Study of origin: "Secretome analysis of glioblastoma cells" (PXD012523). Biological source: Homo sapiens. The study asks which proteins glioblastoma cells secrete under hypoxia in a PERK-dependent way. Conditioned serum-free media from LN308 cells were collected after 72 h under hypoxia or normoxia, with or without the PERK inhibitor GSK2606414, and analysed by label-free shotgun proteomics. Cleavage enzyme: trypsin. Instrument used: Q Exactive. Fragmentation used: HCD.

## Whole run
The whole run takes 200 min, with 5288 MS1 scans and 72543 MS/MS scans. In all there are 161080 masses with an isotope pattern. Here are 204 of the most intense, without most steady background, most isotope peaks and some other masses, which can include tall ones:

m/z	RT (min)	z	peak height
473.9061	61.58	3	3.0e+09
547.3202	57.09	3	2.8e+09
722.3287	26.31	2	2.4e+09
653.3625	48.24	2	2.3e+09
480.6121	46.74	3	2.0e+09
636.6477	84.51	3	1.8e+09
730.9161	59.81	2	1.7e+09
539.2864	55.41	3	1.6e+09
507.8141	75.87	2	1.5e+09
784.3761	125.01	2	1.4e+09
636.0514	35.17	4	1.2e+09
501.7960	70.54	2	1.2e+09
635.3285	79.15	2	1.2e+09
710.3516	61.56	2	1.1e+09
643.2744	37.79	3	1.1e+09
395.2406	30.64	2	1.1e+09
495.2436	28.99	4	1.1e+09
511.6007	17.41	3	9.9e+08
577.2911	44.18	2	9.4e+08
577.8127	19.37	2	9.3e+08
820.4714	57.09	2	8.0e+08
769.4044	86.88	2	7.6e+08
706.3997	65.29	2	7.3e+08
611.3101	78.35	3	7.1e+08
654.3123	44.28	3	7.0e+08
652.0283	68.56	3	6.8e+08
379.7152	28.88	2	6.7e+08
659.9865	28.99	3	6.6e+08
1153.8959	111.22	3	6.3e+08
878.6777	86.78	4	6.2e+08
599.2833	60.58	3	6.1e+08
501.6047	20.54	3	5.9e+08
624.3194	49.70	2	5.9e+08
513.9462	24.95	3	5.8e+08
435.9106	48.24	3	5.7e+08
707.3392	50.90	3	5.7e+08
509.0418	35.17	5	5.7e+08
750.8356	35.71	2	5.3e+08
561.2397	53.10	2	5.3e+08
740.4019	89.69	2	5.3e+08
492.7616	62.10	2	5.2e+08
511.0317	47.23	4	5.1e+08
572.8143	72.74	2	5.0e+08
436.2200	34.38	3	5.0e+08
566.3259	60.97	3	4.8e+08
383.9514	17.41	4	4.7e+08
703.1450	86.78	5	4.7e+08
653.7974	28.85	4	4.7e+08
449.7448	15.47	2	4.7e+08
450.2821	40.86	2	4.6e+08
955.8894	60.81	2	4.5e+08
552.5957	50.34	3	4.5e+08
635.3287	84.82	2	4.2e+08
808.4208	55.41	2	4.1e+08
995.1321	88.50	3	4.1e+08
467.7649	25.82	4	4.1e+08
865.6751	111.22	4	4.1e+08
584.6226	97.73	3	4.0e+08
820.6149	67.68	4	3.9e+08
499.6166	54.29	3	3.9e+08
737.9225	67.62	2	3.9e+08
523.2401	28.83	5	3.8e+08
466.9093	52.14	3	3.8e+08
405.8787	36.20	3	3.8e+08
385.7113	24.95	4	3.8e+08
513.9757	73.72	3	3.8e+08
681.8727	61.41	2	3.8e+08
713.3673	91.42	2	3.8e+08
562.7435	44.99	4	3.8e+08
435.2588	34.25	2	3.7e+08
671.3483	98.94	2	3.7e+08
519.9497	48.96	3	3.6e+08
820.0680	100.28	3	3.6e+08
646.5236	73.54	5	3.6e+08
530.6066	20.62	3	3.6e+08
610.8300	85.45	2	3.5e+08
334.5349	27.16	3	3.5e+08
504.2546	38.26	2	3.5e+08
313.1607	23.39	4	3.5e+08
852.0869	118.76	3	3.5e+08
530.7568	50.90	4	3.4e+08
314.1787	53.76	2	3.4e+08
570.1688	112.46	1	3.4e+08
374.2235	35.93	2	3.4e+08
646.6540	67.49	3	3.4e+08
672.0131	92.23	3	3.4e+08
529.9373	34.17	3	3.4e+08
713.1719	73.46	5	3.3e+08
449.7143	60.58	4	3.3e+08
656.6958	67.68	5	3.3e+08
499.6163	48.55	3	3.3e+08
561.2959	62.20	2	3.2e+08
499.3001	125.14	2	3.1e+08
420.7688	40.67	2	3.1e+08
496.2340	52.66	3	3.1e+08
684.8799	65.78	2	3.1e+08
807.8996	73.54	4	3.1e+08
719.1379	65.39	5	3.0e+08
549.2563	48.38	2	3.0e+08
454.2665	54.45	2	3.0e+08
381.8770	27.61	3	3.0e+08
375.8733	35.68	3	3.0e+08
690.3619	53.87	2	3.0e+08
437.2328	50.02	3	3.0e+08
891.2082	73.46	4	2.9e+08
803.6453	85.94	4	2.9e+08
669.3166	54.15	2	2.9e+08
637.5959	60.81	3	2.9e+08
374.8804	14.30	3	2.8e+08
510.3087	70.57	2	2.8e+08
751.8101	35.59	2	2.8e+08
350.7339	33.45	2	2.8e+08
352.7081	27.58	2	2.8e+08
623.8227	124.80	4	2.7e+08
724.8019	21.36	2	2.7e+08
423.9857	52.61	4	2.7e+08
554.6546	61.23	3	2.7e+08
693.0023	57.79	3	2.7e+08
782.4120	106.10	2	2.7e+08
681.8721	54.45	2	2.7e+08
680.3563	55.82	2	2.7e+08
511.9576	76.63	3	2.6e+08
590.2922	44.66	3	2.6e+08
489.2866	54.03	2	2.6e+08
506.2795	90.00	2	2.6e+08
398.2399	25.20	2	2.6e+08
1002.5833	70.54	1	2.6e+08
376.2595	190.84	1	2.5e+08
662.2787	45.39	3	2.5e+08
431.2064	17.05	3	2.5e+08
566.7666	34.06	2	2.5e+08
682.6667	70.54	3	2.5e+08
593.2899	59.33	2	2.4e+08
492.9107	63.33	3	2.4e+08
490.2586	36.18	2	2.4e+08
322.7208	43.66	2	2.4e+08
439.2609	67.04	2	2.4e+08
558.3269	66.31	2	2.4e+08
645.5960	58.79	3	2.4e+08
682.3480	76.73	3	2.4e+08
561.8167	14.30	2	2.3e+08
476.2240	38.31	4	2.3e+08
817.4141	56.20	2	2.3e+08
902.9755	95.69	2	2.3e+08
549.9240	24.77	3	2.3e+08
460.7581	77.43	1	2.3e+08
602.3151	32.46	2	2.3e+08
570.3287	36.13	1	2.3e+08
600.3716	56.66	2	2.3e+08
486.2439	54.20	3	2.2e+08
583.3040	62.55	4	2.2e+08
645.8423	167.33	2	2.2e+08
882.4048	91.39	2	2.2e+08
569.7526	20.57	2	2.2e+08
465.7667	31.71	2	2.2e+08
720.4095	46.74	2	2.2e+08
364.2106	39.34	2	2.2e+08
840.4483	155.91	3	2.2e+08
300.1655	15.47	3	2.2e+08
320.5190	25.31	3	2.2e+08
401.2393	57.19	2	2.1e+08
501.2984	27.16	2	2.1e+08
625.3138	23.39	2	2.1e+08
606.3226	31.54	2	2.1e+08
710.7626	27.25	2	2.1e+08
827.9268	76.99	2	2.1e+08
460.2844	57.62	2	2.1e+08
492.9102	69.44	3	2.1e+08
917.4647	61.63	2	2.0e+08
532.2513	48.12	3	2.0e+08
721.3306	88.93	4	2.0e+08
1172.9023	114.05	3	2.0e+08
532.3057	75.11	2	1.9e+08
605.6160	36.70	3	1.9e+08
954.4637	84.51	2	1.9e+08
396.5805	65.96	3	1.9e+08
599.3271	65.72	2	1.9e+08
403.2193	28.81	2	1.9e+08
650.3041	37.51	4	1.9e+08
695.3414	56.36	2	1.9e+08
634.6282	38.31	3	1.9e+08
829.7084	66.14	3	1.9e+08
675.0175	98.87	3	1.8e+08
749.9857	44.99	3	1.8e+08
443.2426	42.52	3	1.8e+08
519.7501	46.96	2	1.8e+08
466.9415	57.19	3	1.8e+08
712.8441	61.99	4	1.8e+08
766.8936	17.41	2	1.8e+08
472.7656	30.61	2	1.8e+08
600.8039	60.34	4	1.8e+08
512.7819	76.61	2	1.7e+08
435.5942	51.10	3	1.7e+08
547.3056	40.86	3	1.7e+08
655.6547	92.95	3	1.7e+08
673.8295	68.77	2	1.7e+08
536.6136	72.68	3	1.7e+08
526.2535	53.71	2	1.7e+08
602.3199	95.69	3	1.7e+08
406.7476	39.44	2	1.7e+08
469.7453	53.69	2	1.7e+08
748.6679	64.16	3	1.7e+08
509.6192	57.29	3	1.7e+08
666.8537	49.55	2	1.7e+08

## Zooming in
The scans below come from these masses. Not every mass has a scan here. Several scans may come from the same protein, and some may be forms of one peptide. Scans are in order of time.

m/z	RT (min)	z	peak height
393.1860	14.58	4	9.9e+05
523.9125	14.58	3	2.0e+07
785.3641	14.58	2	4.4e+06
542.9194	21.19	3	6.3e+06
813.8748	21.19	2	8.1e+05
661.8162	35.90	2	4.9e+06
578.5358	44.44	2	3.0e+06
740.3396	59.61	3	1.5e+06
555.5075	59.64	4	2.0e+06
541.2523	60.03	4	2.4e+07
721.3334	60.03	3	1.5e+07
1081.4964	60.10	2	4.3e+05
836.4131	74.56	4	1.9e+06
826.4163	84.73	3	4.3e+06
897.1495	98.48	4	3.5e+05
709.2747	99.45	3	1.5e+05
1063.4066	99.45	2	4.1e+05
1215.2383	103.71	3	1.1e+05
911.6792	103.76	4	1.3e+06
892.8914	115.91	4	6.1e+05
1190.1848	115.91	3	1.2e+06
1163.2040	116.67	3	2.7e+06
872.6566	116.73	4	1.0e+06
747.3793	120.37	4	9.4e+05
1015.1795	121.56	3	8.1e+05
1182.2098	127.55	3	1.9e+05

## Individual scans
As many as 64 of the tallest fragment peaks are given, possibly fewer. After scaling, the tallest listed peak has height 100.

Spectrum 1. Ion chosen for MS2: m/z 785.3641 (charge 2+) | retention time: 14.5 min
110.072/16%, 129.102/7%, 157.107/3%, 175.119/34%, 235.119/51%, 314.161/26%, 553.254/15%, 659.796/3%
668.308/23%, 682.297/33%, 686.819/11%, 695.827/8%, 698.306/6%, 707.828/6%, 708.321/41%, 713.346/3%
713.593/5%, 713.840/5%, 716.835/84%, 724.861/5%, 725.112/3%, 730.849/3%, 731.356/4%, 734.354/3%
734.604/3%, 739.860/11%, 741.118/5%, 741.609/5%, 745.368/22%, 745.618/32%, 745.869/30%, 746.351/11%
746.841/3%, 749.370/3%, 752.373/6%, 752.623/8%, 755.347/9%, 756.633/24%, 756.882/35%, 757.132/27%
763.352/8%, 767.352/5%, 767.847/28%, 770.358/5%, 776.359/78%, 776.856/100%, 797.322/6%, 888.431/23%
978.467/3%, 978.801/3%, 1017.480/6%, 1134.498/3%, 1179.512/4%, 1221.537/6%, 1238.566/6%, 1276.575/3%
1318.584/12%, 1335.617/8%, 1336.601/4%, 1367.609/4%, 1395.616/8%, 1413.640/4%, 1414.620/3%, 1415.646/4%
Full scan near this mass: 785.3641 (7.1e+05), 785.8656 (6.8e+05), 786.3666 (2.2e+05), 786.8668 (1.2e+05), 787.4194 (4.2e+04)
Fragment assignments:
175.12	y1 +R
553.25	y4 +C(cam)FA
682.30	y5 +E
797.32	y6 +D
1238.57	y10
1335.62	y11 +P
668.31	y11^2+
716.84	y12^2+ +P
235.12	b2 +HP
888.43	b8
1017.48	b9 +E
1395.62	b12 +C(cam)FA
698.31	b12^2+
157.11	y1-H2O
1134.50	y9-NH3
1221.54	y10-NH3
1318.58	y11-NH3
659.80	y11-NH3^2+
1415.65	y12-NH3
707.83	y12-H2O^2+
708.32	y12-NH3^2+
314.16	b3-H2O
1367.61	a12
776.36	precursor-H2O^2+
776.86	precursor-NH3^2+
110.07	immonium H
Candidate sequences:
#1 HPPSPTRDEC(cam)FAR (firm)

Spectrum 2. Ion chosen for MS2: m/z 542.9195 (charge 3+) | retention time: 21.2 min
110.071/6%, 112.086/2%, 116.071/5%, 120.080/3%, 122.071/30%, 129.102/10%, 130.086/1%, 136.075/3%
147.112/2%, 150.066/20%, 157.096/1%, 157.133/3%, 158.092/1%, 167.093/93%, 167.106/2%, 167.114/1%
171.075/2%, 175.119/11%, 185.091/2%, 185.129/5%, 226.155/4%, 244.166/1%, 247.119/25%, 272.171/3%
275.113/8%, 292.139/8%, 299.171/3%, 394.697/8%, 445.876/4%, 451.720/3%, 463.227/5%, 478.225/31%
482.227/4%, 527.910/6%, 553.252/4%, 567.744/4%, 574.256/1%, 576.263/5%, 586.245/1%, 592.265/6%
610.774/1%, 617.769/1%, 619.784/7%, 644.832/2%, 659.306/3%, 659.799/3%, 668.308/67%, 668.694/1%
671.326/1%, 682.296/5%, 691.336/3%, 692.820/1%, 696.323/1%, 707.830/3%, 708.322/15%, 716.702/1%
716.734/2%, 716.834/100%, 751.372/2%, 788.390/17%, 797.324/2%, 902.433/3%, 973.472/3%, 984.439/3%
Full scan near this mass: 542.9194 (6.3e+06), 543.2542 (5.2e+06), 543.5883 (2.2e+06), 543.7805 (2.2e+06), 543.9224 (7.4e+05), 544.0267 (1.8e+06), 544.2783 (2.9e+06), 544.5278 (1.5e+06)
Compared with scan 1, the neutral mass is about 57.02 Da heavier. Shared peaks include that scan's y1, y4, y5, y6, y11^2+ and y12^2+. Moved by the same mass: that scan's b2 to 292.14.
Fragment assignments:
175.12	y1 +R
553.25	y4 +C(cam)FA
682.30	y5 +E
797.32	y6 +D
576.26	y9^2+ +PTR
619.78	y10^2+ +S
668.31	y11^2+ +P
445.88	y11^3+
716.83	y12^2+ +P
478.23	y12^3+
292.14	b2 +H(cam)P
617.77	b10^2+
158.09	y1-NH3
610.77	y10-H2O^2+
659.31	y11-H2O^2+
659.80	y11-NH3^2+
707.83	y12-H2O^2+
708.32	y12-NH3^2+
167.09	a1
157.10	internal-PS-CO
185.09	internal-PS
110.07	immonium H
112.09	immonium R-NH3
120.08	immonium F
Candidate sequences:
#1 H(cam)PPSPTRDEC(cam)FAR (fair)
#2 (cam)-HPPSPTRDEC(cam)FAR (speculative)
Too few site-determining ions to place the modification firmly.

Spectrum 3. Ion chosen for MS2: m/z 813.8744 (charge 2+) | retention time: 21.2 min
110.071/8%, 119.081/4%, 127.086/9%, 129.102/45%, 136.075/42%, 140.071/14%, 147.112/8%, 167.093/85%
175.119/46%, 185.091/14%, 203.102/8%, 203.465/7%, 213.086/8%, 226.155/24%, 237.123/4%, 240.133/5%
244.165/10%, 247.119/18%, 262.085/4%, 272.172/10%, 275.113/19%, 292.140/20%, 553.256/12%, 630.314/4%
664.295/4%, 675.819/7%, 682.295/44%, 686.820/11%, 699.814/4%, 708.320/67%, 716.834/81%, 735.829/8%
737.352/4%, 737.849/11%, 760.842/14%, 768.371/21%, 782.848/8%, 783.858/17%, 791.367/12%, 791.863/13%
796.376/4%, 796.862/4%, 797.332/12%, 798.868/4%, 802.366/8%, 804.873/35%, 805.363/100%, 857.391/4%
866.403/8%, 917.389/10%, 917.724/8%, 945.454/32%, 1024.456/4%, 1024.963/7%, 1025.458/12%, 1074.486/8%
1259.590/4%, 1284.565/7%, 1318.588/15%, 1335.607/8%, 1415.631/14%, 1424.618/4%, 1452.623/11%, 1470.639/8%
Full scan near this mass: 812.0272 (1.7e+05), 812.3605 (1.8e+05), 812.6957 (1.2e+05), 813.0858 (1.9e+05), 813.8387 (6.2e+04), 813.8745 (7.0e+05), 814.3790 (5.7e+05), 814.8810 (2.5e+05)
Against scan 1, the neutral mass is about 57.02 Da heavier. Shared peaks include scan 1's y1, y4, y5, y6, y11 and y12^2+. Shifted by that mass: that scan's b2 to 292.14, b8 to 945.45, b9 to 1074.49, b12 to 1452.62.
Fragment assignments:
175.12	y1 +R
553.26	y4 +C(cam)FA
682.30	y5 +E
797.33	y6 +D
1335.61	y11
716.83	y12^2+ +P
292.14	b2 +H(cam)P
945.45	b8
1074.49	b9 +E
1452.62	b12 +C(cam)FA
664.30	y5-H2O
1318.59	y11-NH3
1415.63	y12-NH3
708.32	y12-NH3^2+
167.09	a1
804.87	precursor-H2O^2+
805.36	precursor-NH3^2+
185.09	internal-PS
110.07	immonium H
Candidate sequences:
#1 H(cam)PPSPTRDEC(cam)FAR (fair)
#2 (cam)-HPPSPTRDEC(cam)FAR (speculative)
Too few site-determining ions to place the modification firmly.

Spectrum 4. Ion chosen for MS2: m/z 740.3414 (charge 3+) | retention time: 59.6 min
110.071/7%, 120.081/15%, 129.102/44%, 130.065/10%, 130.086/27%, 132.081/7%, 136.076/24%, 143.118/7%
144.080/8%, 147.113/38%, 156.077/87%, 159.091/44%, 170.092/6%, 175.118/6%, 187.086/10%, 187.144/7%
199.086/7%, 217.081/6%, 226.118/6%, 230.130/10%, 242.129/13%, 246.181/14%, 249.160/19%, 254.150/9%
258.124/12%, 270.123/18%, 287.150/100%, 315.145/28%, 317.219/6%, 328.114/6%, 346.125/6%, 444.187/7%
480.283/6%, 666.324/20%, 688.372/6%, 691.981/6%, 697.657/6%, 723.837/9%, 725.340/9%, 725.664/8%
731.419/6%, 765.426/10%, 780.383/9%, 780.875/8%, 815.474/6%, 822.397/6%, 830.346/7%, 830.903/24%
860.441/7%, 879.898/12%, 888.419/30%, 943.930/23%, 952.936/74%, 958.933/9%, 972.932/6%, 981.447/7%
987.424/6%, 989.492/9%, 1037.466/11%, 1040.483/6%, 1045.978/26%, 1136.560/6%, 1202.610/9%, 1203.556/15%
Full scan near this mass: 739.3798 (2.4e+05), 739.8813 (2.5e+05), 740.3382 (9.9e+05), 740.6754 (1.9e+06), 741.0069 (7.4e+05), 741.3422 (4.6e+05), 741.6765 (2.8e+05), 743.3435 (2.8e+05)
Fragment assignments:
147.11	y1 +K
246.18	y2 +V
317.22	y3 +A
480.28	y4 +Y
765.43	y6 +RE
1040.48	y8 +C(cam)D
1203.56	y9 +Y
666.32	y10^2+ +K
723.84	y11^2+ +D
780.38	y12^2+ +L
830.90	y13^2+ +T
888.42	y14^2+ +D
952.94	y15^2+ +E
1045.98	y16^2+ +W
697.66	y16^3+
315.15	b2 +(cam)-AW
444.19	b3 +E
987.42	b15^2+
129.10	y1-H2O
130.09	y1-NH3
822.40	y13-NH3^2+
879.90	y14-NH3^2+
943.93	y15-H2O^2+
1037.47	y16-NH3^2+
287.15	a2
217.08	internal-DT
328.11	internal-EDT-H2O
346.13	internal-EDT
136.08	immonium Y
159.09	immonium W
Candidate sequences:
#1 (cam)-AWEDTLDKYC(cam)DREYAVK (good)

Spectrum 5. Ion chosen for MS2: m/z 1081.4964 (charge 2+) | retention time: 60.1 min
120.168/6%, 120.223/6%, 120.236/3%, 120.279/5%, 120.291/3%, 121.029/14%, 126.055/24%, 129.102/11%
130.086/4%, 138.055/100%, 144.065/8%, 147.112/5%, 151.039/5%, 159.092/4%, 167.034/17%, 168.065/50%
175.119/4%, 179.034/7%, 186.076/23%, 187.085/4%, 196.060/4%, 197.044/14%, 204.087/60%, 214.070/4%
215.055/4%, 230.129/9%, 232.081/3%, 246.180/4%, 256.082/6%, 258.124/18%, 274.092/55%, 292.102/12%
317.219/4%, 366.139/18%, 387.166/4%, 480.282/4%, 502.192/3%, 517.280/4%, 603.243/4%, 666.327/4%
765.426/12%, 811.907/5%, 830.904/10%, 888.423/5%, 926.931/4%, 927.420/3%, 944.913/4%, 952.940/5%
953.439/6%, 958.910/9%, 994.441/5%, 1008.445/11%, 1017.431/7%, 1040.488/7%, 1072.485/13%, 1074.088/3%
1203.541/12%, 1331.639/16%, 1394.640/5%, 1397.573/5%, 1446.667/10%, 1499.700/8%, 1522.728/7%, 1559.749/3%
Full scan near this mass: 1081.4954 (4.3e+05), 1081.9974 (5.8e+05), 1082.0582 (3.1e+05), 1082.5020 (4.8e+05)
Compared with scan 4, this peptide measures about 57.02 Da lighter. Recurring here: scan 4's y4, y6, y8, y9, y10^2+, y13^2+, y14^2+ and y15^2+. Shifted by that mass, divided by the ion's charge: scan 4's b2 to 258.12, b3 to 387.17, b15^2+ to 958.91.
Fragment assignments:
147.11	y1 +K
246.18	y2 +V
317.22	y3 +A
480.28	y4 +Y
765.43	y6 +RE
1040.49	y8 +C(cam)D
1203.54	y9 +Y
1331.64	y10 +K
666.33	y10^2+
1446.67	y11 +D
1559.75	y12 +L
830.90	y13^2+ +T
888.42	y14^2+ +D
952.94	y15^2+ +E
258.12	b2 +AW
387.17	b3 +E
502.19	b4 +D
603.24	b5 +T
1397.57	b11
958.91	b15^2+
1008.45	b16^2+ +V
129.10	y1-H2O
130.09	y1-NH3
230.13	a2
1072.49	precursor-H2O^2+
159.09	immonium W
953.44	y15^2+ 13C
Candidate sequences:
#1 AWEDTLDKYC(cam)DREYAVK (firm)

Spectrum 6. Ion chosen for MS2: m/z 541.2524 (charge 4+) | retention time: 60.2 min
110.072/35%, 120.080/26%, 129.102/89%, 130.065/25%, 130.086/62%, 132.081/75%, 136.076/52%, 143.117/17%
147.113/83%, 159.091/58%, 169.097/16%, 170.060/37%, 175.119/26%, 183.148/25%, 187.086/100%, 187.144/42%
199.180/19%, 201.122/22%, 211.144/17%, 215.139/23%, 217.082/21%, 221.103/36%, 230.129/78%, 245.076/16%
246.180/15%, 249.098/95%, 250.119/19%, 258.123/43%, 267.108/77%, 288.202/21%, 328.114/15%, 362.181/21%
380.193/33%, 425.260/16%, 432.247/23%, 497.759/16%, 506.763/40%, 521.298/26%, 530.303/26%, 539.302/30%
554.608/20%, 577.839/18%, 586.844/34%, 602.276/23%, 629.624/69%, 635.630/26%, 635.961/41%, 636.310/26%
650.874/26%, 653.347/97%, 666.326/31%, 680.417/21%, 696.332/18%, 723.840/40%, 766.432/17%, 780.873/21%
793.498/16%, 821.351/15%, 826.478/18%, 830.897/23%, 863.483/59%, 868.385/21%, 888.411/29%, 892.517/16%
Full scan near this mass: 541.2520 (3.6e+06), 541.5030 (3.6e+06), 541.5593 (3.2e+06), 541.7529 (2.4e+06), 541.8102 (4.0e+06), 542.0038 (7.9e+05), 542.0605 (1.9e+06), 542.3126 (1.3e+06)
Same neutral mass as scan 5, in a different charge state and at about the same time. Shared peaks include that scan's b2, y1, y2, y10^2+, y13^2+ and y14^2+.
Fragment assignments:
147.11	y1 +K
246.18	y2 +V
602.28	y9^2+
666.33	y10^2+ +K
723.84	y11^2+ +D
830.90	y13^2+ +TL
888.41	y14^2+ +D
635.63	y15^3+ +E
258.12	b2 +AW
129.10	y1-H2O
130.09	y1-NH3
230.13	a2
136.08	immonium Y
159.09	immonium W
635.96	y15^3+ 13C
Candidate sequences:
#1 AWEDTLDKYC(cam)DREYAVK (firm)
Probably co-isolated: EHILELRPAIQPLNNHIR [z=4] - y1 175.12, b2 267.11, y2 288.20, b3 380.19, y3 425.26, y4 539.30, y5 653.35, y6 766.43, y7 863.48

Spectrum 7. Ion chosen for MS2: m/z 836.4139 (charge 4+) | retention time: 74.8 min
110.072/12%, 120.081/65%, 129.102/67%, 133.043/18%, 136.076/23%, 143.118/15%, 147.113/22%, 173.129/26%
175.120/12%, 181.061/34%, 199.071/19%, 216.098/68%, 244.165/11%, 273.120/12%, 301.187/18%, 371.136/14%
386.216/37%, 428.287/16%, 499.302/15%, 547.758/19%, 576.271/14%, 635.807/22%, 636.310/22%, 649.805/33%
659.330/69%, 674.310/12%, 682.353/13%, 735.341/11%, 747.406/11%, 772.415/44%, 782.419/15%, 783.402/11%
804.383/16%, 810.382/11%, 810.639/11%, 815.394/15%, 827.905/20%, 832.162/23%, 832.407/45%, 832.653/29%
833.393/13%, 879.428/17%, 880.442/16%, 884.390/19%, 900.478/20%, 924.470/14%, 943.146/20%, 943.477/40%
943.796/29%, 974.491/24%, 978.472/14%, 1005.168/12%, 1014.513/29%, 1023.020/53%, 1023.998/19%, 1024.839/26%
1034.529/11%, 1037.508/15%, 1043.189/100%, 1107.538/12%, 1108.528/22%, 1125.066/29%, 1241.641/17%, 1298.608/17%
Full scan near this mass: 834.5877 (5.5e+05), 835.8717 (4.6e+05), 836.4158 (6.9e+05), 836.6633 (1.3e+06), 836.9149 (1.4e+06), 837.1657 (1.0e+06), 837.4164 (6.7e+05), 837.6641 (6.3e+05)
Fragment assignments:
175.12	y1 +R
386.22	y3 +PN
499.30	y4 +L
659.33	y5 +C(cam)
772.42	y6 +I
900.48	y7 +Q
1014.51	y8 +N
1241.64	y10 +NL
974.49	y17^2+
1023.02	y18^2+ +P
682.35	y18^3+
1125.07	y20^2+ +GF
943.15	y25^3+
1005.17	y26^3+ +W
1043.19	y28^3+ +GG
216.10	b2 +SQ
273.12	b3 +G
547.76	b10^2+
576.27	b11^2+ +G
1298.61	b12 +F
649.81	b12^2+
1108.53	b21^2+
199.07	b2-NH3
832.16	precursor-NH3^4+
110.07	immonium H
120.08	immonium F
133.04	immonium C(cam)
832.41	precursor-NH3^4+ 13C
832.65	precursor-NH3^4+ 13C2
943.48	y25^3+ 13C
Candidate sequences:
#1 SQGGWGHRLDGFPPGRPSPDNLNQIC(cam)LPNR (firm)

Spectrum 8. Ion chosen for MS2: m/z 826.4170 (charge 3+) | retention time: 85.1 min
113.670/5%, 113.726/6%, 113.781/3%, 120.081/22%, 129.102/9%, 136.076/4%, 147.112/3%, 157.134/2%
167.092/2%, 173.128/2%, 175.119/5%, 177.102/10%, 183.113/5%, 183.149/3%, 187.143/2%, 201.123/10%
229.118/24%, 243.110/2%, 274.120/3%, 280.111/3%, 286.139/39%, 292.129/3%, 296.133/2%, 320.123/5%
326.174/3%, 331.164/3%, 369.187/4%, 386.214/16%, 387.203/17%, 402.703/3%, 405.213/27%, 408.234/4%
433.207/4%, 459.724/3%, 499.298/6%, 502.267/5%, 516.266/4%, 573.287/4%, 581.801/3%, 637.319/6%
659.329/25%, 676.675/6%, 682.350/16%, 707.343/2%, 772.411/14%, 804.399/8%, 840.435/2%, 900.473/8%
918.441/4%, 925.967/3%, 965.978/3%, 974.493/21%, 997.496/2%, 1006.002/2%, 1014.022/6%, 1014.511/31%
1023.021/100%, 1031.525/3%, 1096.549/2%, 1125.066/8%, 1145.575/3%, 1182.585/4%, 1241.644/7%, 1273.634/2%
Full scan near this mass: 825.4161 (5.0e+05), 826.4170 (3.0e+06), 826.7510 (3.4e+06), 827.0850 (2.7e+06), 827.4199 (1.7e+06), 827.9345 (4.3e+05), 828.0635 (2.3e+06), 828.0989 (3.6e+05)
Compared with scan 7, this peptide measures about 865.40 Da lighter. Recurring here: scan 7's y5, y6, y7, y8, y10, y17^2+, y18^2+ and y20^2+. Moved by the same mass: that scan's b12 to 433.21 (b4 here).
Fragment assignments:
175.12	y1 +R
386.21	y3 +PN
499.30	y4 +L
659.33	y5 +C(cam)
772.41	y6 +I
900.47	y7 +Q
1014.51	y8 +N
1241.64	y10 +NL
925.97	y16^2+
974.49	y17^2+ +P
1023.02	y18^2+ +P
1096.55	y19^2+ +F
1125.07	y20^2+ +G
1182.59	y21^2+ +D
229.12	b2 +LD
286.14	b3 +G
433.21	b4 +F
840.44	b8
369.19	y3-NH3
997.50	y8-NH3
965.98	y17-NH3^2+
1014.02	y18-H2O^2+
201.12	a2
405.21	a4
243.11	internal-NQ
274.12	internal-IC(cam)
320.12	internal-DGF
387.20	internal-IC(cam)L
408.23	internal-PPGR
120.08	immonium F
Candidate sequences:
#1 LDGFPPGRPSPDNLNQIC(cam)LPNR (firm)

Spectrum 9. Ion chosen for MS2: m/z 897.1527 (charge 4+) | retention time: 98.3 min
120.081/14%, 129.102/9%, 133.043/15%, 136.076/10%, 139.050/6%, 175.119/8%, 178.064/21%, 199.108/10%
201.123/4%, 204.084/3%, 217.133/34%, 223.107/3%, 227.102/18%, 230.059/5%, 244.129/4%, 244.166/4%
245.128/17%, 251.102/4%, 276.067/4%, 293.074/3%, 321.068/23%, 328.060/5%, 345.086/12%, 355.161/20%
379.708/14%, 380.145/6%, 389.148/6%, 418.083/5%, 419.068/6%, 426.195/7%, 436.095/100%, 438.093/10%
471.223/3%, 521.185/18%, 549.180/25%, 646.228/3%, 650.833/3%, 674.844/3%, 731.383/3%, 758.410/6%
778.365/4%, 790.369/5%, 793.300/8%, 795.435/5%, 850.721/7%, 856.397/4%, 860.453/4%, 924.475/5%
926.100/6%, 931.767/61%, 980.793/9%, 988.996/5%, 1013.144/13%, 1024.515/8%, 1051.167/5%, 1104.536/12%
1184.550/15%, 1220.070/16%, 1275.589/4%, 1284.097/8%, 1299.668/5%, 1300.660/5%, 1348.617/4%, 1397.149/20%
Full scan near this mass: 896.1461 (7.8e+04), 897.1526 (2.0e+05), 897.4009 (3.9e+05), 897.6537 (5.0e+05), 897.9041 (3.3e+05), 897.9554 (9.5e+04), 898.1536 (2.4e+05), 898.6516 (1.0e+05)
Fragment assignments:
175.12	y1 +R
758.41	y6
379.71	y6^2+
674.84	y11^2+
731.38	y12^2+ +L
795.44	y13^2+ +K
924.48	y15^2+ +EE
989.00	y16^2+ +E
1024.52	y17^2+ +A
1104.54	y18^2+ +C(cam)
1184.55	y19^2+ +C(cam)
1220.07	y20^2+ +A
1284.10	y21^2+ +Q
856.40	y21^3+
1348.62	y22^2+ +E
1397.15	y23^2+ +P
931.77	y23^3+
980.79	y24^3+ +F
1013.14	y25^3+ +P
321.07	b2 +C(cam)C(cam)
436.10	b3 +D
549.18	b4 +L
646.23	b5 +P
793.30	b6 +F
1275.59	y21-NH3^2+
418.08	b3-H2O
133.04	a1
293.07	a2
521.19	a4
199.11	internal-PE-CO
217.13	internal-PF-CO
227.10	internal-PE
245.13	internal-PF
276.07	internal-C(cam)D
355.16	internal-PEQ
389.15	internal-C(cam)DL
426.20	internal-PEQA
471.22	internal-PFPE
120.08	immonium F
Candidate sequences:
#1 C(cam)C(cam)DLPFPEQAC(cam)C(cam)AEEEKLTFINDLC(cam)GPRR (good)

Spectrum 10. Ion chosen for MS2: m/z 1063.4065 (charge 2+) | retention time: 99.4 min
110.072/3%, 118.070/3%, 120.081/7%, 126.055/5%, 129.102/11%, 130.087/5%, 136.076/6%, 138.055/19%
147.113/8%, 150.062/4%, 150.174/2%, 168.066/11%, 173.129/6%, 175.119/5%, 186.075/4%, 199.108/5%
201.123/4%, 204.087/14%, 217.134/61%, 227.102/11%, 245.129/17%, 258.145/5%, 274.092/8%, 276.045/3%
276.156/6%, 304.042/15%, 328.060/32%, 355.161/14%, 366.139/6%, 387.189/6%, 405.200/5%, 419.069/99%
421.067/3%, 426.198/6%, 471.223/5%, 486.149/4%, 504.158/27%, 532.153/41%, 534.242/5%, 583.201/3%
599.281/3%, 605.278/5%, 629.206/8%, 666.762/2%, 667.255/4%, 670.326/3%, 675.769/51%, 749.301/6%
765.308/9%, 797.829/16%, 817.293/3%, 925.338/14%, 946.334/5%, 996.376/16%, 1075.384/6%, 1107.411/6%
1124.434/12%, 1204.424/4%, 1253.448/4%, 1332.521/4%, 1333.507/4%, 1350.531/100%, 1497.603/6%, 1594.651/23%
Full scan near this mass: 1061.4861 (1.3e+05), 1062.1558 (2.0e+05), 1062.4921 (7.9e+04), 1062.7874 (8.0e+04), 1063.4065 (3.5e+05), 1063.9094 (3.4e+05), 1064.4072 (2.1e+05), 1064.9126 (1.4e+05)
Fragment assignments:
147.11	y1 +K
276.16	y2 +E
405.20	y3 +E
534.24	y4 +E
605.28	y5 +A
765.31	y6 +C(cam)
925.34	y7 +C(cam)
996.38	y8 +A
1124.43	y9 +Q
1350.53	y11 +PE
675.77	y11^2+
1497.60	y12 +F
749.30	y12^2+
1594.65	y13 +P
797.83	y13^2+
304.04	b2 +C(pyrocam)C(cam)
419.07	b3 +D
532.15	b4 +L
629.21	b5 +P
129.10	y1-H2O
130.09	y1-NH3
258.15	y2-H2O
387.19	y3-H2O
1107.41	y9-NH3
1332.52	y11-H2O
1333.51	y11-NH3
666.76	y11-H2O^2+
667.26	y11-NH3^2+
276.05	a2
504.16	a4
199.11	internal-PE-CO
217.13	internal-PF-CO
227.10	internal-PE
245.13	internal-PF
355.16	internal-PEQ
426.20	internal-PEQA
471.22	internal-PFPE
599.28	internal-PFPEQ
120.08	immonium F
Candidate sequences:
#1 C(pyrocam)C(cam)DLPFPEQAC(cam)C(cam)AEEEK (good)

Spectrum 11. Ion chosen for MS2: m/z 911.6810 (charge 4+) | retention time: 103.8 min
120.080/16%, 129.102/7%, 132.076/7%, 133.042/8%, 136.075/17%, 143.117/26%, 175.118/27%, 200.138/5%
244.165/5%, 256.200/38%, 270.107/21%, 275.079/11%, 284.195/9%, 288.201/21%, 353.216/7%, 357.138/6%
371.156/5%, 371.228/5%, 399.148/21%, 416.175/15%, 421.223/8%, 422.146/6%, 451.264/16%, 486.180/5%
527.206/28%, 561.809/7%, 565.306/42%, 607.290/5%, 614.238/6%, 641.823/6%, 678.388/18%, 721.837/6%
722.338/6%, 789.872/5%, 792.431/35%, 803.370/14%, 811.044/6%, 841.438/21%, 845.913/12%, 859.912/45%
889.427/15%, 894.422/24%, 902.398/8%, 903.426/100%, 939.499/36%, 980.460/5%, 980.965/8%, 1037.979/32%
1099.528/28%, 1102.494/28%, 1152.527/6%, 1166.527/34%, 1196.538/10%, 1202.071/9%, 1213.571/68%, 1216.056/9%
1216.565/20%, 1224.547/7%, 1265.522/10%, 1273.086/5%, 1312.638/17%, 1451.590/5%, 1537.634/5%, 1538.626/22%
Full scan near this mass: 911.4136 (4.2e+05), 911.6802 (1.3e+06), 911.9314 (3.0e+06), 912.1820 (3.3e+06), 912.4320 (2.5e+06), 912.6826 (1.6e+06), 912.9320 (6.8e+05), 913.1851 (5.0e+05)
Fragment assignments:
175.12	y1 +R
288.20	y2 +L
451.26	y3 +Y
565.31	y4 +N
678.39	y5 +I
792.43	y6 +N
939.50	y7 +F
1099.53	y8 +C(cam)
1213.57	y9 +N
607.29	y9^2+
1312.64	y10 +V
841.44	b6
421.22	b6^2+
561.81	b9^2+ +PAL
641.82	b10^2+ +C(cam)
721.84	b11^2+ +C(cam)
803.37	b12^2+ +Y
859.91	b13^2+ +L
903.43	b14^2+ +S
980.46	b16^2+ +PG
1037.98	b17^2+ +D
1102.49	b18^2+ +E
1166.53	b19^2+ +Q
1216.06	b20^2+ +V
811.04	b20^3+
1273.09	b21^2+ +N
902.40	b22^3+ +C(cam)
1196.54	y9-NH3
894.42	b14-H2O^2+
270.11	internal-PGD
275.08	internal-NC(cam)
357.14	internal-SPGD
399.15	internal-PGDE
422.15	internal-NC(cam)F
527.21	internal-PGDEQ
120.08	immonium F
133.04	immonium C(cam)
136.08	immonium Y
722.34	b11^2+ 13C
980.97	b16^2+ 13C
1216.57	b20^2+ 13C
Candidate sequences:
#1 RNIWRDPALC(cam)C(cam)YLSPGDEQVNC(cam)FNINYLR (firm)

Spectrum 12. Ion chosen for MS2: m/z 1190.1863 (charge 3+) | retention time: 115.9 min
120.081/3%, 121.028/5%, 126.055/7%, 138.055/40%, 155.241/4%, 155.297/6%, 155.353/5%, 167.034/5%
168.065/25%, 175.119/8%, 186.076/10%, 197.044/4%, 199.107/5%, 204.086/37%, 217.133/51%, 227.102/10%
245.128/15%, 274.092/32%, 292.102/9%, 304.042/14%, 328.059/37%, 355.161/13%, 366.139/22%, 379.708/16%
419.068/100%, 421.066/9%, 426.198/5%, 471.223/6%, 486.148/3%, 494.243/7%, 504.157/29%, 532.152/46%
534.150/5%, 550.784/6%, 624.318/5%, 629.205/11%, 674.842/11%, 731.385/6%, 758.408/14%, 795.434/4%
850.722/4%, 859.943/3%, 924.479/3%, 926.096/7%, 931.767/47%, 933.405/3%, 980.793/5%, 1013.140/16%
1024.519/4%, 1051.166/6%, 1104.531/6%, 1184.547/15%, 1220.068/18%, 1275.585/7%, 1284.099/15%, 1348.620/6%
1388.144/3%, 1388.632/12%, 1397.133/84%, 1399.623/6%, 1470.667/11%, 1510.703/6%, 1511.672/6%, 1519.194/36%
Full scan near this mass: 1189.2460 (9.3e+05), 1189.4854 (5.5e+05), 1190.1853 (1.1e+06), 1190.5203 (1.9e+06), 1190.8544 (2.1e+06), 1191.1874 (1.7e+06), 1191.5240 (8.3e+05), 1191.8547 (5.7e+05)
Relative to scan 9, this peptide measures about 17.04 Da lighter. Shared peaks include scan 9's y15^2+, y17^2+, y18^2+, y19^2+, y20^2+, y21^2+, y22^2+ and y23^2+.
Fragment assignments:
175.12	y1 +R
758.41	y6
379.71	y6^2+
494.24	y8^2+ +ND
550.78	y9^2+ +I
624.32	y10^2+ +F
674.84	y11^2+ +T
731.39	y12^2+ +L
795.43	y13^2+ +K
924.48	y15^2+ +EE
1024.52	y17^2+ +AE
1104.53	y18^2+ +C(cam)
1184.55	y19^2+ +C(cam)
1220.07	y20^2+ +A
1284.10	y21^2+ +Q
1348.62	y22^2+ +E
1397.13	y23^2+ +P
1470.67	y24^2+ +F
1519.19	y25^2+ +P
304.04	b2 +C(pyrocam)C(cam)
419.07	b3 +D
532.15	b4 +L
629.21	b5 +P
1275.59	y21-NH3^2+
1388.14	y23-H2O^2+
1388.63	y23-NH3^2+
504.16	a4
199.11	internal-PE-CO
217.13	internal-PF-CO
227.10	internal-PE
245.13	internal-PF
355.16	internal-PEQ
426.20	internal-PEQA
471.22	internal-PFPE
120.08	immonium F
Candidate sequences:
#1 C(pyrocam)C(cam)DLPFPEQAC(cam)C(cam)AEEEKLTFINDLC(cam)GPRR (good)

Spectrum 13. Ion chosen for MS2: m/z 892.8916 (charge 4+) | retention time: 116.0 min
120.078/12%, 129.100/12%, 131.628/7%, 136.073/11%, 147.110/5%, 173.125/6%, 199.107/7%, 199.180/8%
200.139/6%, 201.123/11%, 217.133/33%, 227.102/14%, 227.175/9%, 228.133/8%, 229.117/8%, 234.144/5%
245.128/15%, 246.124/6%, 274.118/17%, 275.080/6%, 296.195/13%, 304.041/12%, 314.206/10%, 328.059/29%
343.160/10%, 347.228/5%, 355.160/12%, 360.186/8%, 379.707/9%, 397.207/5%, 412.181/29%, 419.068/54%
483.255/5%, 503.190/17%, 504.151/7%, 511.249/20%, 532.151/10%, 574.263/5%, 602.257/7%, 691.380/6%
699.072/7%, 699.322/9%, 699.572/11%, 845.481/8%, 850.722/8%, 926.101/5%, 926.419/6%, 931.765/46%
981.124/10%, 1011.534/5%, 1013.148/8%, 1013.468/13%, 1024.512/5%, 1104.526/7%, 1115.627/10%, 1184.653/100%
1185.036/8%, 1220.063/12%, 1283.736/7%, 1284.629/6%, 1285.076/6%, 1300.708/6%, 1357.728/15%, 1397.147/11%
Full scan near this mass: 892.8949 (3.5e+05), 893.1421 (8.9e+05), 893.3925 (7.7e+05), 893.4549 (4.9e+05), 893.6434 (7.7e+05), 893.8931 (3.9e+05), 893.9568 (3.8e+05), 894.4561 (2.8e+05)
Fragment assignments:
379.71	y6^2+
1024.51	y17^2+
1104.53	y18^2+ +C(cam)
1220.06	y20^2+ +AC(cam)
1397.15	y23^2+ +PEQ
931.77	y23^3+
304.04	b2 +C(pyrocam)C(cam)
419.07	b3 +D
532.15	b4 +L
343.16	internal-IND
355.16	internal-PEQ
503.19	internal-NDLC(cam)
120.08	immonium F
Candidate sequences:
#1 C(pyrocam)C(cam)DLPFPEQAC(cam)C(cam)AEEEKLTFINDLC(cam)GPRR (tentative)

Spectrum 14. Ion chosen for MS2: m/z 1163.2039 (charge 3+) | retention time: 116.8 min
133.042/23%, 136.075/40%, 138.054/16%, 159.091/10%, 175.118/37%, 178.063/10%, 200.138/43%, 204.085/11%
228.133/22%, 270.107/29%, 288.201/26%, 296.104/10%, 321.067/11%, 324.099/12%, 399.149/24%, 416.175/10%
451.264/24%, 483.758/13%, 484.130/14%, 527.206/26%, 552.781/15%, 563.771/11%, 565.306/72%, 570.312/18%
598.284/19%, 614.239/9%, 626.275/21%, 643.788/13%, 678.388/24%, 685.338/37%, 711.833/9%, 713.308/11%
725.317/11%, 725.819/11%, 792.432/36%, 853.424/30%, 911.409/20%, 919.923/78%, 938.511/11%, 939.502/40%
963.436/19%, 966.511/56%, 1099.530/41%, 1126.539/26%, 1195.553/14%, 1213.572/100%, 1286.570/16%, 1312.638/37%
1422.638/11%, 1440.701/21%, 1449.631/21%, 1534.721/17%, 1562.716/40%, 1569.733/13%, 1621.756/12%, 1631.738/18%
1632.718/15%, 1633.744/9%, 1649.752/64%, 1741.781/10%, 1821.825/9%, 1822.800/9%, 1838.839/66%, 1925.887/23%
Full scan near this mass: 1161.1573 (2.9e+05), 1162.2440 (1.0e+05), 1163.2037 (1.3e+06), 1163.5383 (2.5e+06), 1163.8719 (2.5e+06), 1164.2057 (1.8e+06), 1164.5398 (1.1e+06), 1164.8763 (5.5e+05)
Relative to scan 11, this peptide measures about 156.11 Da lighter. Recurring here: that scan's y3, y4, y5, y6, y7, y8, y9 and y10. Moved by the same mass, divided by the ion's charge: scan 11's b6 to 685.34 (b5 here), b9^2+ to 483.76 (b8^2+ here), b10^2+ to 563.77 (b9^2+ here), b11^2+ to 643.79 (b10^2+ here), b12^2+ to 725.32 (b11^2+ here).
Fragment assignments:
175.12	y1 +R
288.20	y2 +L
451.26	y3 +Y
565.31	y4 +N
678.39	y5 +I
792.43	y6 +N
939.50	y7 +F
1099.53	y8 +C(cam)
1213.57	y9 +N
1312.64	y10 +V
1440.70	y11 +Q
1569.73	y12 +E
1741.78	y14 +GD
1838.84	y15 +P
919.92	y15^2+
1925.89	y16 +S
963.44	y16^2+
228.13	b2 +NI
570.31	b4 +WR
685.34	b5 +D
853.42	b7 +PA
966.51	b8 +L
483.76	b8^2+
1126.54	b9 +C(cam)
563.77	b9^2+
1286.57	b10 +C(cam)
643.79	b10^2+
1449.63	b11 +Y
725.32	b11^2+
1562.72	b12 +L
1649.75	b13 +S
1821.83	y15-NH3
911.41	y15-NH3^2+
1631.74	b13-H2O
1632.72	b13-NH3
200.14	a2
938.51	a8
1534.72	a12
1621.76	a13
270.11	internal-PGD
296.10	internal-C(cam)Y-CO
321.07	internal-C(cam)C(cam)
324.10	internal-C(cam)Y
399.15	internal-PGDE
484.13	internal-C(cam)C(cam)Y
527.21	internal-PGDEQ
626.28	internal-PGDEQV
133.04	immonium C(cam)
136.08	immonium Y
159.09	immonium W
725.82	b11^2+ 13C
Candidate sequences:
#1 NIWRDPALC(cam)C(cam)YLSPGDEQVNC(cam)FNINYLR (firm)

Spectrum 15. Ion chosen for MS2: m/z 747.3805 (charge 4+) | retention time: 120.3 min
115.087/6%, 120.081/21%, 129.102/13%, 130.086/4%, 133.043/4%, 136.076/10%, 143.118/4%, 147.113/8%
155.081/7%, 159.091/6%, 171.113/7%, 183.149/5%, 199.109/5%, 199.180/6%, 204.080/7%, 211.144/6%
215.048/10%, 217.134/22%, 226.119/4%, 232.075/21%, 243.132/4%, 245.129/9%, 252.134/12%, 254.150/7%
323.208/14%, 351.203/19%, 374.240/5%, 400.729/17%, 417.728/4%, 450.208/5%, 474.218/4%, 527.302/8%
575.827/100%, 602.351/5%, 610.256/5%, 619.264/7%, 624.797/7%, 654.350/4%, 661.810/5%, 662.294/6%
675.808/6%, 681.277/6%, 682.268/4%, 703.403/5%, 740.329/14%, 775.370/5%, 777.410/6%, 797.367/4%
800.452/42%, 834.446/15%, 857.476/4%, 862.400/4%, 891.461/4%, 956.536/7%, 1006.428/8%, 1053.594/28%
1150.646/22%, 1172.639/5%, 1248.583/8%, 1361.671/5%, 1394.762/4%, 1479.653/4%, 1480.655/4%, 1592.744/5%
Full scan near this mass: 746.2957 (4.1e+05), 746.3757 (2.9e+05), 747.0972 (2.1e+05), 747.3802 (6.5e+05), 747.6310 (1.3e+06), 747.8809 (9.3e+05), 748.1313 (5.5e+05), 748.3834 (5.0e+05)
Fragment assignments:
147.11	y1 +K
374.24	y3 +NI
602.35	y5 +LD
703.40	y6 +T
800.45	y7 +P
400.73	y7^2+
956.54	y9 +GV
1053.59	y10 +P
527.30	y10^2+
1150.65	y11 +P
575.83	y11^2+
1394.76	y13 +PF
232.08	b2 +AC(cam)
681.28	b6
619.26	b12^2+
675.81	b13^2+ +L
1479.65	b14 +E
740.33	b14^2+
1592.74	b15 +L
129.10	y1-H2O
130.09	y1-NH3
610.26	b12-H2O^2+
204.08	a2
143.12	internal-GL-CO
155.08	internal-PG
171.11	internal-GL
183.15	internal-LP-CO
199.11	internal-PT
211.14	internal-LP
217.13	internal-PF-CO
226.12	internal-QP
243.13	internal-LE
245.13	internal-PF
252.13	internal-PPG
254.15	internal-PGV
351.20	internal-PPGV
450.21	internal-PSHQ
654.35	internal-PTLDNI
662.29	internal-PSHQPD
120.08	immonium F
133.04	immonium C(cam)
1480.66	b14 13C
Candidate sequences:
#1 AC(cam)PSHQPDISSGLELPFPPGVPTLDNIK (firm)

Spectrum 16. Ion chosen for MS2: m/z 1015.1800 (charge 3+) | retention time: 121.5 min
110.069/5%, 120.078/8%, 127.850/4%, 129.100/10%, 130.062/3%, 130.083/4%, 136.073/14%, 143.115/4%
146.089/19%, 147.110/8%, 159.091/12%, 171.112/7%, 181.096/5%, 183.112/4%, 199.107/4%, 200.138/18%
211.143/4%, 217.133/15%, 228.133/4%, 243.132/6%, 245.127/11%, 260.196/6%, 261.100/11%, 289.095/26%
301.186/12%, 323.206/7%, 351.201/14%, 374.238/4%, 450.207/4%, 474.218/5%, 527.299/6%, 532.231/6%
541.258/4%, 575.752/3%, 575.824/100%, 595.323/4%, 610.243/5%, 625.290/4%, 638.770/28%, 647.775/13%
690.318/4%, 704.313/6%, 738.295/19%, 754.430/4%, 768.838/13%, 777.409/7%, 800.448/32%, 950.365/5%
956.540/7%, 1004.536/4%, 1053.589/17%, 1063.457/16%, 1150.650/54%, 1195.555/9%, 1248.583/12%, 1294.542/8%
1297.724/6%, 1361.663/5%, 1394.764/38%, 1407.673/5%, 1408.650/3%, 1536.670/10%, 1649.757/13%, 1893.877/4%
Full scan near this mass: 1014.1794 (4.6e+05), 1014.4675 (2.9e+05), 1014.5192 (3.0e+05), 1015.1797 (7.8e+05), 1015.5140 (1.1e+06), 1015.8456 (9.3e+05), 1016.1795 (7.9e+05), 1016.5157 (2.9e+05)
Against scan 15, the neutral mass is about 57.03 Da heavier. Shared peaks include that scan's y3, y7, y9, y10, y10^2+, y11, y11^2+ and y13. Moved by the same mass, divided by the ion's charge: that scan's b2 to 289.10, b6 to 738.30, b12^2+ to 647.78, b13^2+ to 704.31, b14 to 1536.67.
Fragment assignments:
260.20	y2 +IK
374.24	y3 +N
800.45	y7
956.54	y9 +GV
1053.59	y10 +P
527.30	y10^2+
1150.65	y11 +P
575.82	y11^2+
1297.72	y12 +F
1394.76	y13 +P
754.43	y14^2+ +L
289.10	b2 +(cam)-AC(cam)
610.24	b5 +PSH
738.30	b6 +Q
950.37	b8 +PD
1063.46	b9 +I
532.23	b9^2+
575.75	b10^2+ +S
1294.54	b12 +SG
647.78	b12^2+
704.31	b13^2+ +L
1536.67	b14 +E
768.84	b14^2+
1649.76	b15 +L
1893.88	b17 +PF
638.77	b12-H2O^2+
261.10	a2
171.11	internal-GL
181.10	internal-PT-H2O
199.11	internal-PT
200.14	internal-NI-CO
211.14	internal-LP
217.13	internal-PF-CO
228.13	internal-NI
243.13	internal-LE
245.13	internal-PF
351.20	internal-PPGV
450.21	internal-PSHQ
541.26	internal-PTLDN
595.32	internal-PFPPGV
110.07	immonium H
120.08	immonium F
Candidate sequences:
#1 (cam)-AC(cam)PSHQPDISSGLELPFPPGVPTLDNIK (fair)

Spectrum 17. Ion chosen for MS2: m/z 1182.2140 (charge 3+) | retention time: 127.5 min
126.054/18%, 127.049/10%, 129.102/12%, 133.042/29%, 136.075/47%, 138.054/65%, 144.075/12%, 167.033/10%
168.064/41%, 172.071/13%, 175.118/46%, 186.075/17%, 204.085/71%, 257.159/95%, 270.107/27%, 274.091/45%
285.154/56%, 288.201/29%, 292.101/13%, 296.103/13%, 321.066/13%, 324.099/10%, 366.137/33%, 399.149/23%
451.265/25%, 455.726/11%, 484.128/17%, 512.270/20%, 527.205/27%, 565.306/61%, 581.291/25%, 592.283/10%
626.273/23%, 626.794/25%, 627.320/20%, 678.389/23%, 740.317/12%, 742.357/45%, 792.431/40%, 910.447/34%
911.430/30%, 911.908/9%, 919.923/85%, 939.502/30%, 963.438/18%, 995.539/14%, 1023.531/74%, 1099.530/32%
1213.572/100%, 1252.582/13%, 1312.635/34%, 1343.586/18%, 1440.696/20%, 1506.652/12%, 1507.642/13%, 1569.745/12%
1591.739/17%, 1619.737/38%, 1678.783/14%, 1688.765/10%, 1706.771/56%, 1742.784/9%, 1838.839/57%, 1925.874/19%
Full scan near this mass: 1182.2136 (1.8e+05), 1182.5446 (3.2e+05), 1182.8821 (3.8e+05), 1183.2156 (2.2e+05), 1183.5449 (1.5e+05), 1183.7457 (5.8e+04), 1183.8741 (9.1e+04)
Relative to scan 14, this peptide measures about 57.03 Da heavier. The peaks in common include scan 14's y9, y10, y11, y12, y15, y15^2+, y16 and y16^2+. Shifted by that mass, divided by the ion's charge: that scan's b5 to 742.36, b7 to 910.45, b8 to 1023.53, b8^2+ to 512.27, b9^2+ to 592.28.
Fragment assignments:
175.12	y1 +R
288.20	y2 +L
451.27	y3 +Y
565.31	y4 +N
678.39	y5 +I
792.43	y6 +N
939.50	y7 +F
1099.53	y8 +C(cam)
1213.57	y9 +N
1312.64	y10 +V
1440.70	y11 +Q
1569.75	y12 +E
1838.84	y15 +PGD
919.92	y15^2+
1925.87	y16 +S
963.44	y16^2+
172.07	b1 +(cam)-N
285.15	b2 +I
742.36	b5 +WRD
910.45	b7 +PA
455.73	b7^2+
1023.53	b8 +L
512.27	b8^2+
592.28	b9^2+ +C(cam)
1343.59	b10 +C(cam)
1506.65	b11 +Y
1619.74	b12 +L
1706.77	b13 +S
1688.77	b13-H2O
144.08	a1
257.16	a2
995.54	a8
1591.74	a12
1678.78	a13
270.11	internal-PGD
296.10	internal-C(cam)Y-CO
321.07	internal-C(cam)C(cam)
324.10	internal-C(cam)Y
399.15	internal-PGDE
484.13	internal-C(cam)C(cam)Y
527.21	internal-PGDEQ
626.27	internal-PGDEQV
133.04	immonium C(cam)
136.08	immonium Y
Candidate sequences:
#1 (cam)-NIWRDPALC(cam)C(cam)YLSPGDEQVNC(cam)FNINYLR (good)

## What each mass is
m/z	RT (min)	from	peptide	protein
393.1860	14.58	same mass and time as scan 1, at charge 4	HPPSPTRDEC(cam)FAR	ECM1
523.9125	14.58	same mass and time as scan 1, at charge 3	HPPSPTRDEC(cam)FAR	ECM1
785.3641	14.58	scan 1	HPPSPTRDEC(cam)FAR	ECM1
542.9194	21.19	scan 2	H(cam)PPSPTRDEC(cam)FAR (site uncertain)	ECM1
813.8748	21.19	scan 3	H(cam)PPSPTRDEC(cam)FAR (site uncertain)	ECM1
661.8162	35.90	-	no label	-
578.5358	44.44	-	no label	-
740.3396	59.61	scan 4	(cam)-AWEDTLDKYC(cam)DREYAVK	ECM1
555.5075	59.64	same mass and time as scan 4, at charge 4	(cam)-AWEDTLDKYC(cam)DREYAVK	ECM1
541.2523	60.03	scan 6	AWEDTLDKYC(cam)DREYAVK	ECM1
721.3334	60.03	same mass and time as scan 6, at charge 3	AWEDTLDKYC(cam)DREYAVK	ECM1
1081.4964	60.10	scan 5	AWEDTLDKYC(cam)DREYAVK	ECM1
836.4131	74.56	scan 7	SQGGWGHRLDGFPPGRPSPDNLNQIC(cam)LPNR	ECM1
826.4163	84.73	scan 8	LDGFPPGRPSPDNLNQIC(cam)LPNR	ECM1
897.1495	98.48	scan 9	C(cam)C(cam)DLPFPEQAC(cam)C(cam)AEEEKLTFINDLC(cam)GPRR	ECM1
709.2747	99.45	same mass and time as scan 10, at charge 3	C(pyrocam)C(cam)DLPFPEQAC(cam)C(cam)AEEEK	ECM1
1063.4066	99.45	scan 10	C(pyrocam)C(cam)DLPFPEQAC(cam)C(cam)AEEEK	ECM1
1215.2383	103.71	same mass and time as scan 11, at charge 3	RNIWRDPALC(cam)C(cam)YLSPGDEQVNC(cam)FNINYLR	ECM1
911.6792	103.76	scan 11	RNIWRDPALC(cam)C(cam)YLSPGDEQVNC(cam)FNINYLR	ECM1
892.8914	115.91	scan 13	C(pyrocam)C(cam)DLPFPEQAC(cam)C(cam)AEEEKLTFINDLC(cam)GPRR (only a guess)	ECM1, if the peptide is right
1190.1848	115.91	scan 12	C(pyrocam)C(cam)DLPFPEQAC(cam)C(cam)AEEEKLTFINDLC(cam)GPRR	ECM1
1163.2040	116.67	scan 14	NIWRDPALC(cam)C(cam)YLSPGDEQVNC(cam)FNINYLR	ECM1
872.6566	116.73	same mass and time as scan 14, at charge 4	NIWRDPALC(cam)C(cam)YLSPGDEQVNC(cam)FNINYLR	ECM1
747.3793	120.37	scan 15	AC(cam)PSHQPDISSGLELPFPPGVPTLDNIK	ECM1
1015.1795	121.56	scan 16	(cam)-AC(cam)PSHQPDISSGLELPFPPGVPTLDNIK (uncertain)	ECM1, if the peptide is right
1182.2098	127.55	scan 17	(cam)-NIWRDPALC(cam)C(cam)YLSPGDEQVNC(cam)FNINYLR	ECM1

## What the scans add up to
- Scans 1, 2, 3, 4, 5, 6, 7, 8, 9, 10, 11, 12, 14, 15 and 17: 9 peptides of Extracellular matrix protein 1 (ECM1, Q16610). These scans cover residues 156-185, 283-310, 361-377, 386-398 and 449-505 of its 540 residues. Scans 13 and 16 may belong here too.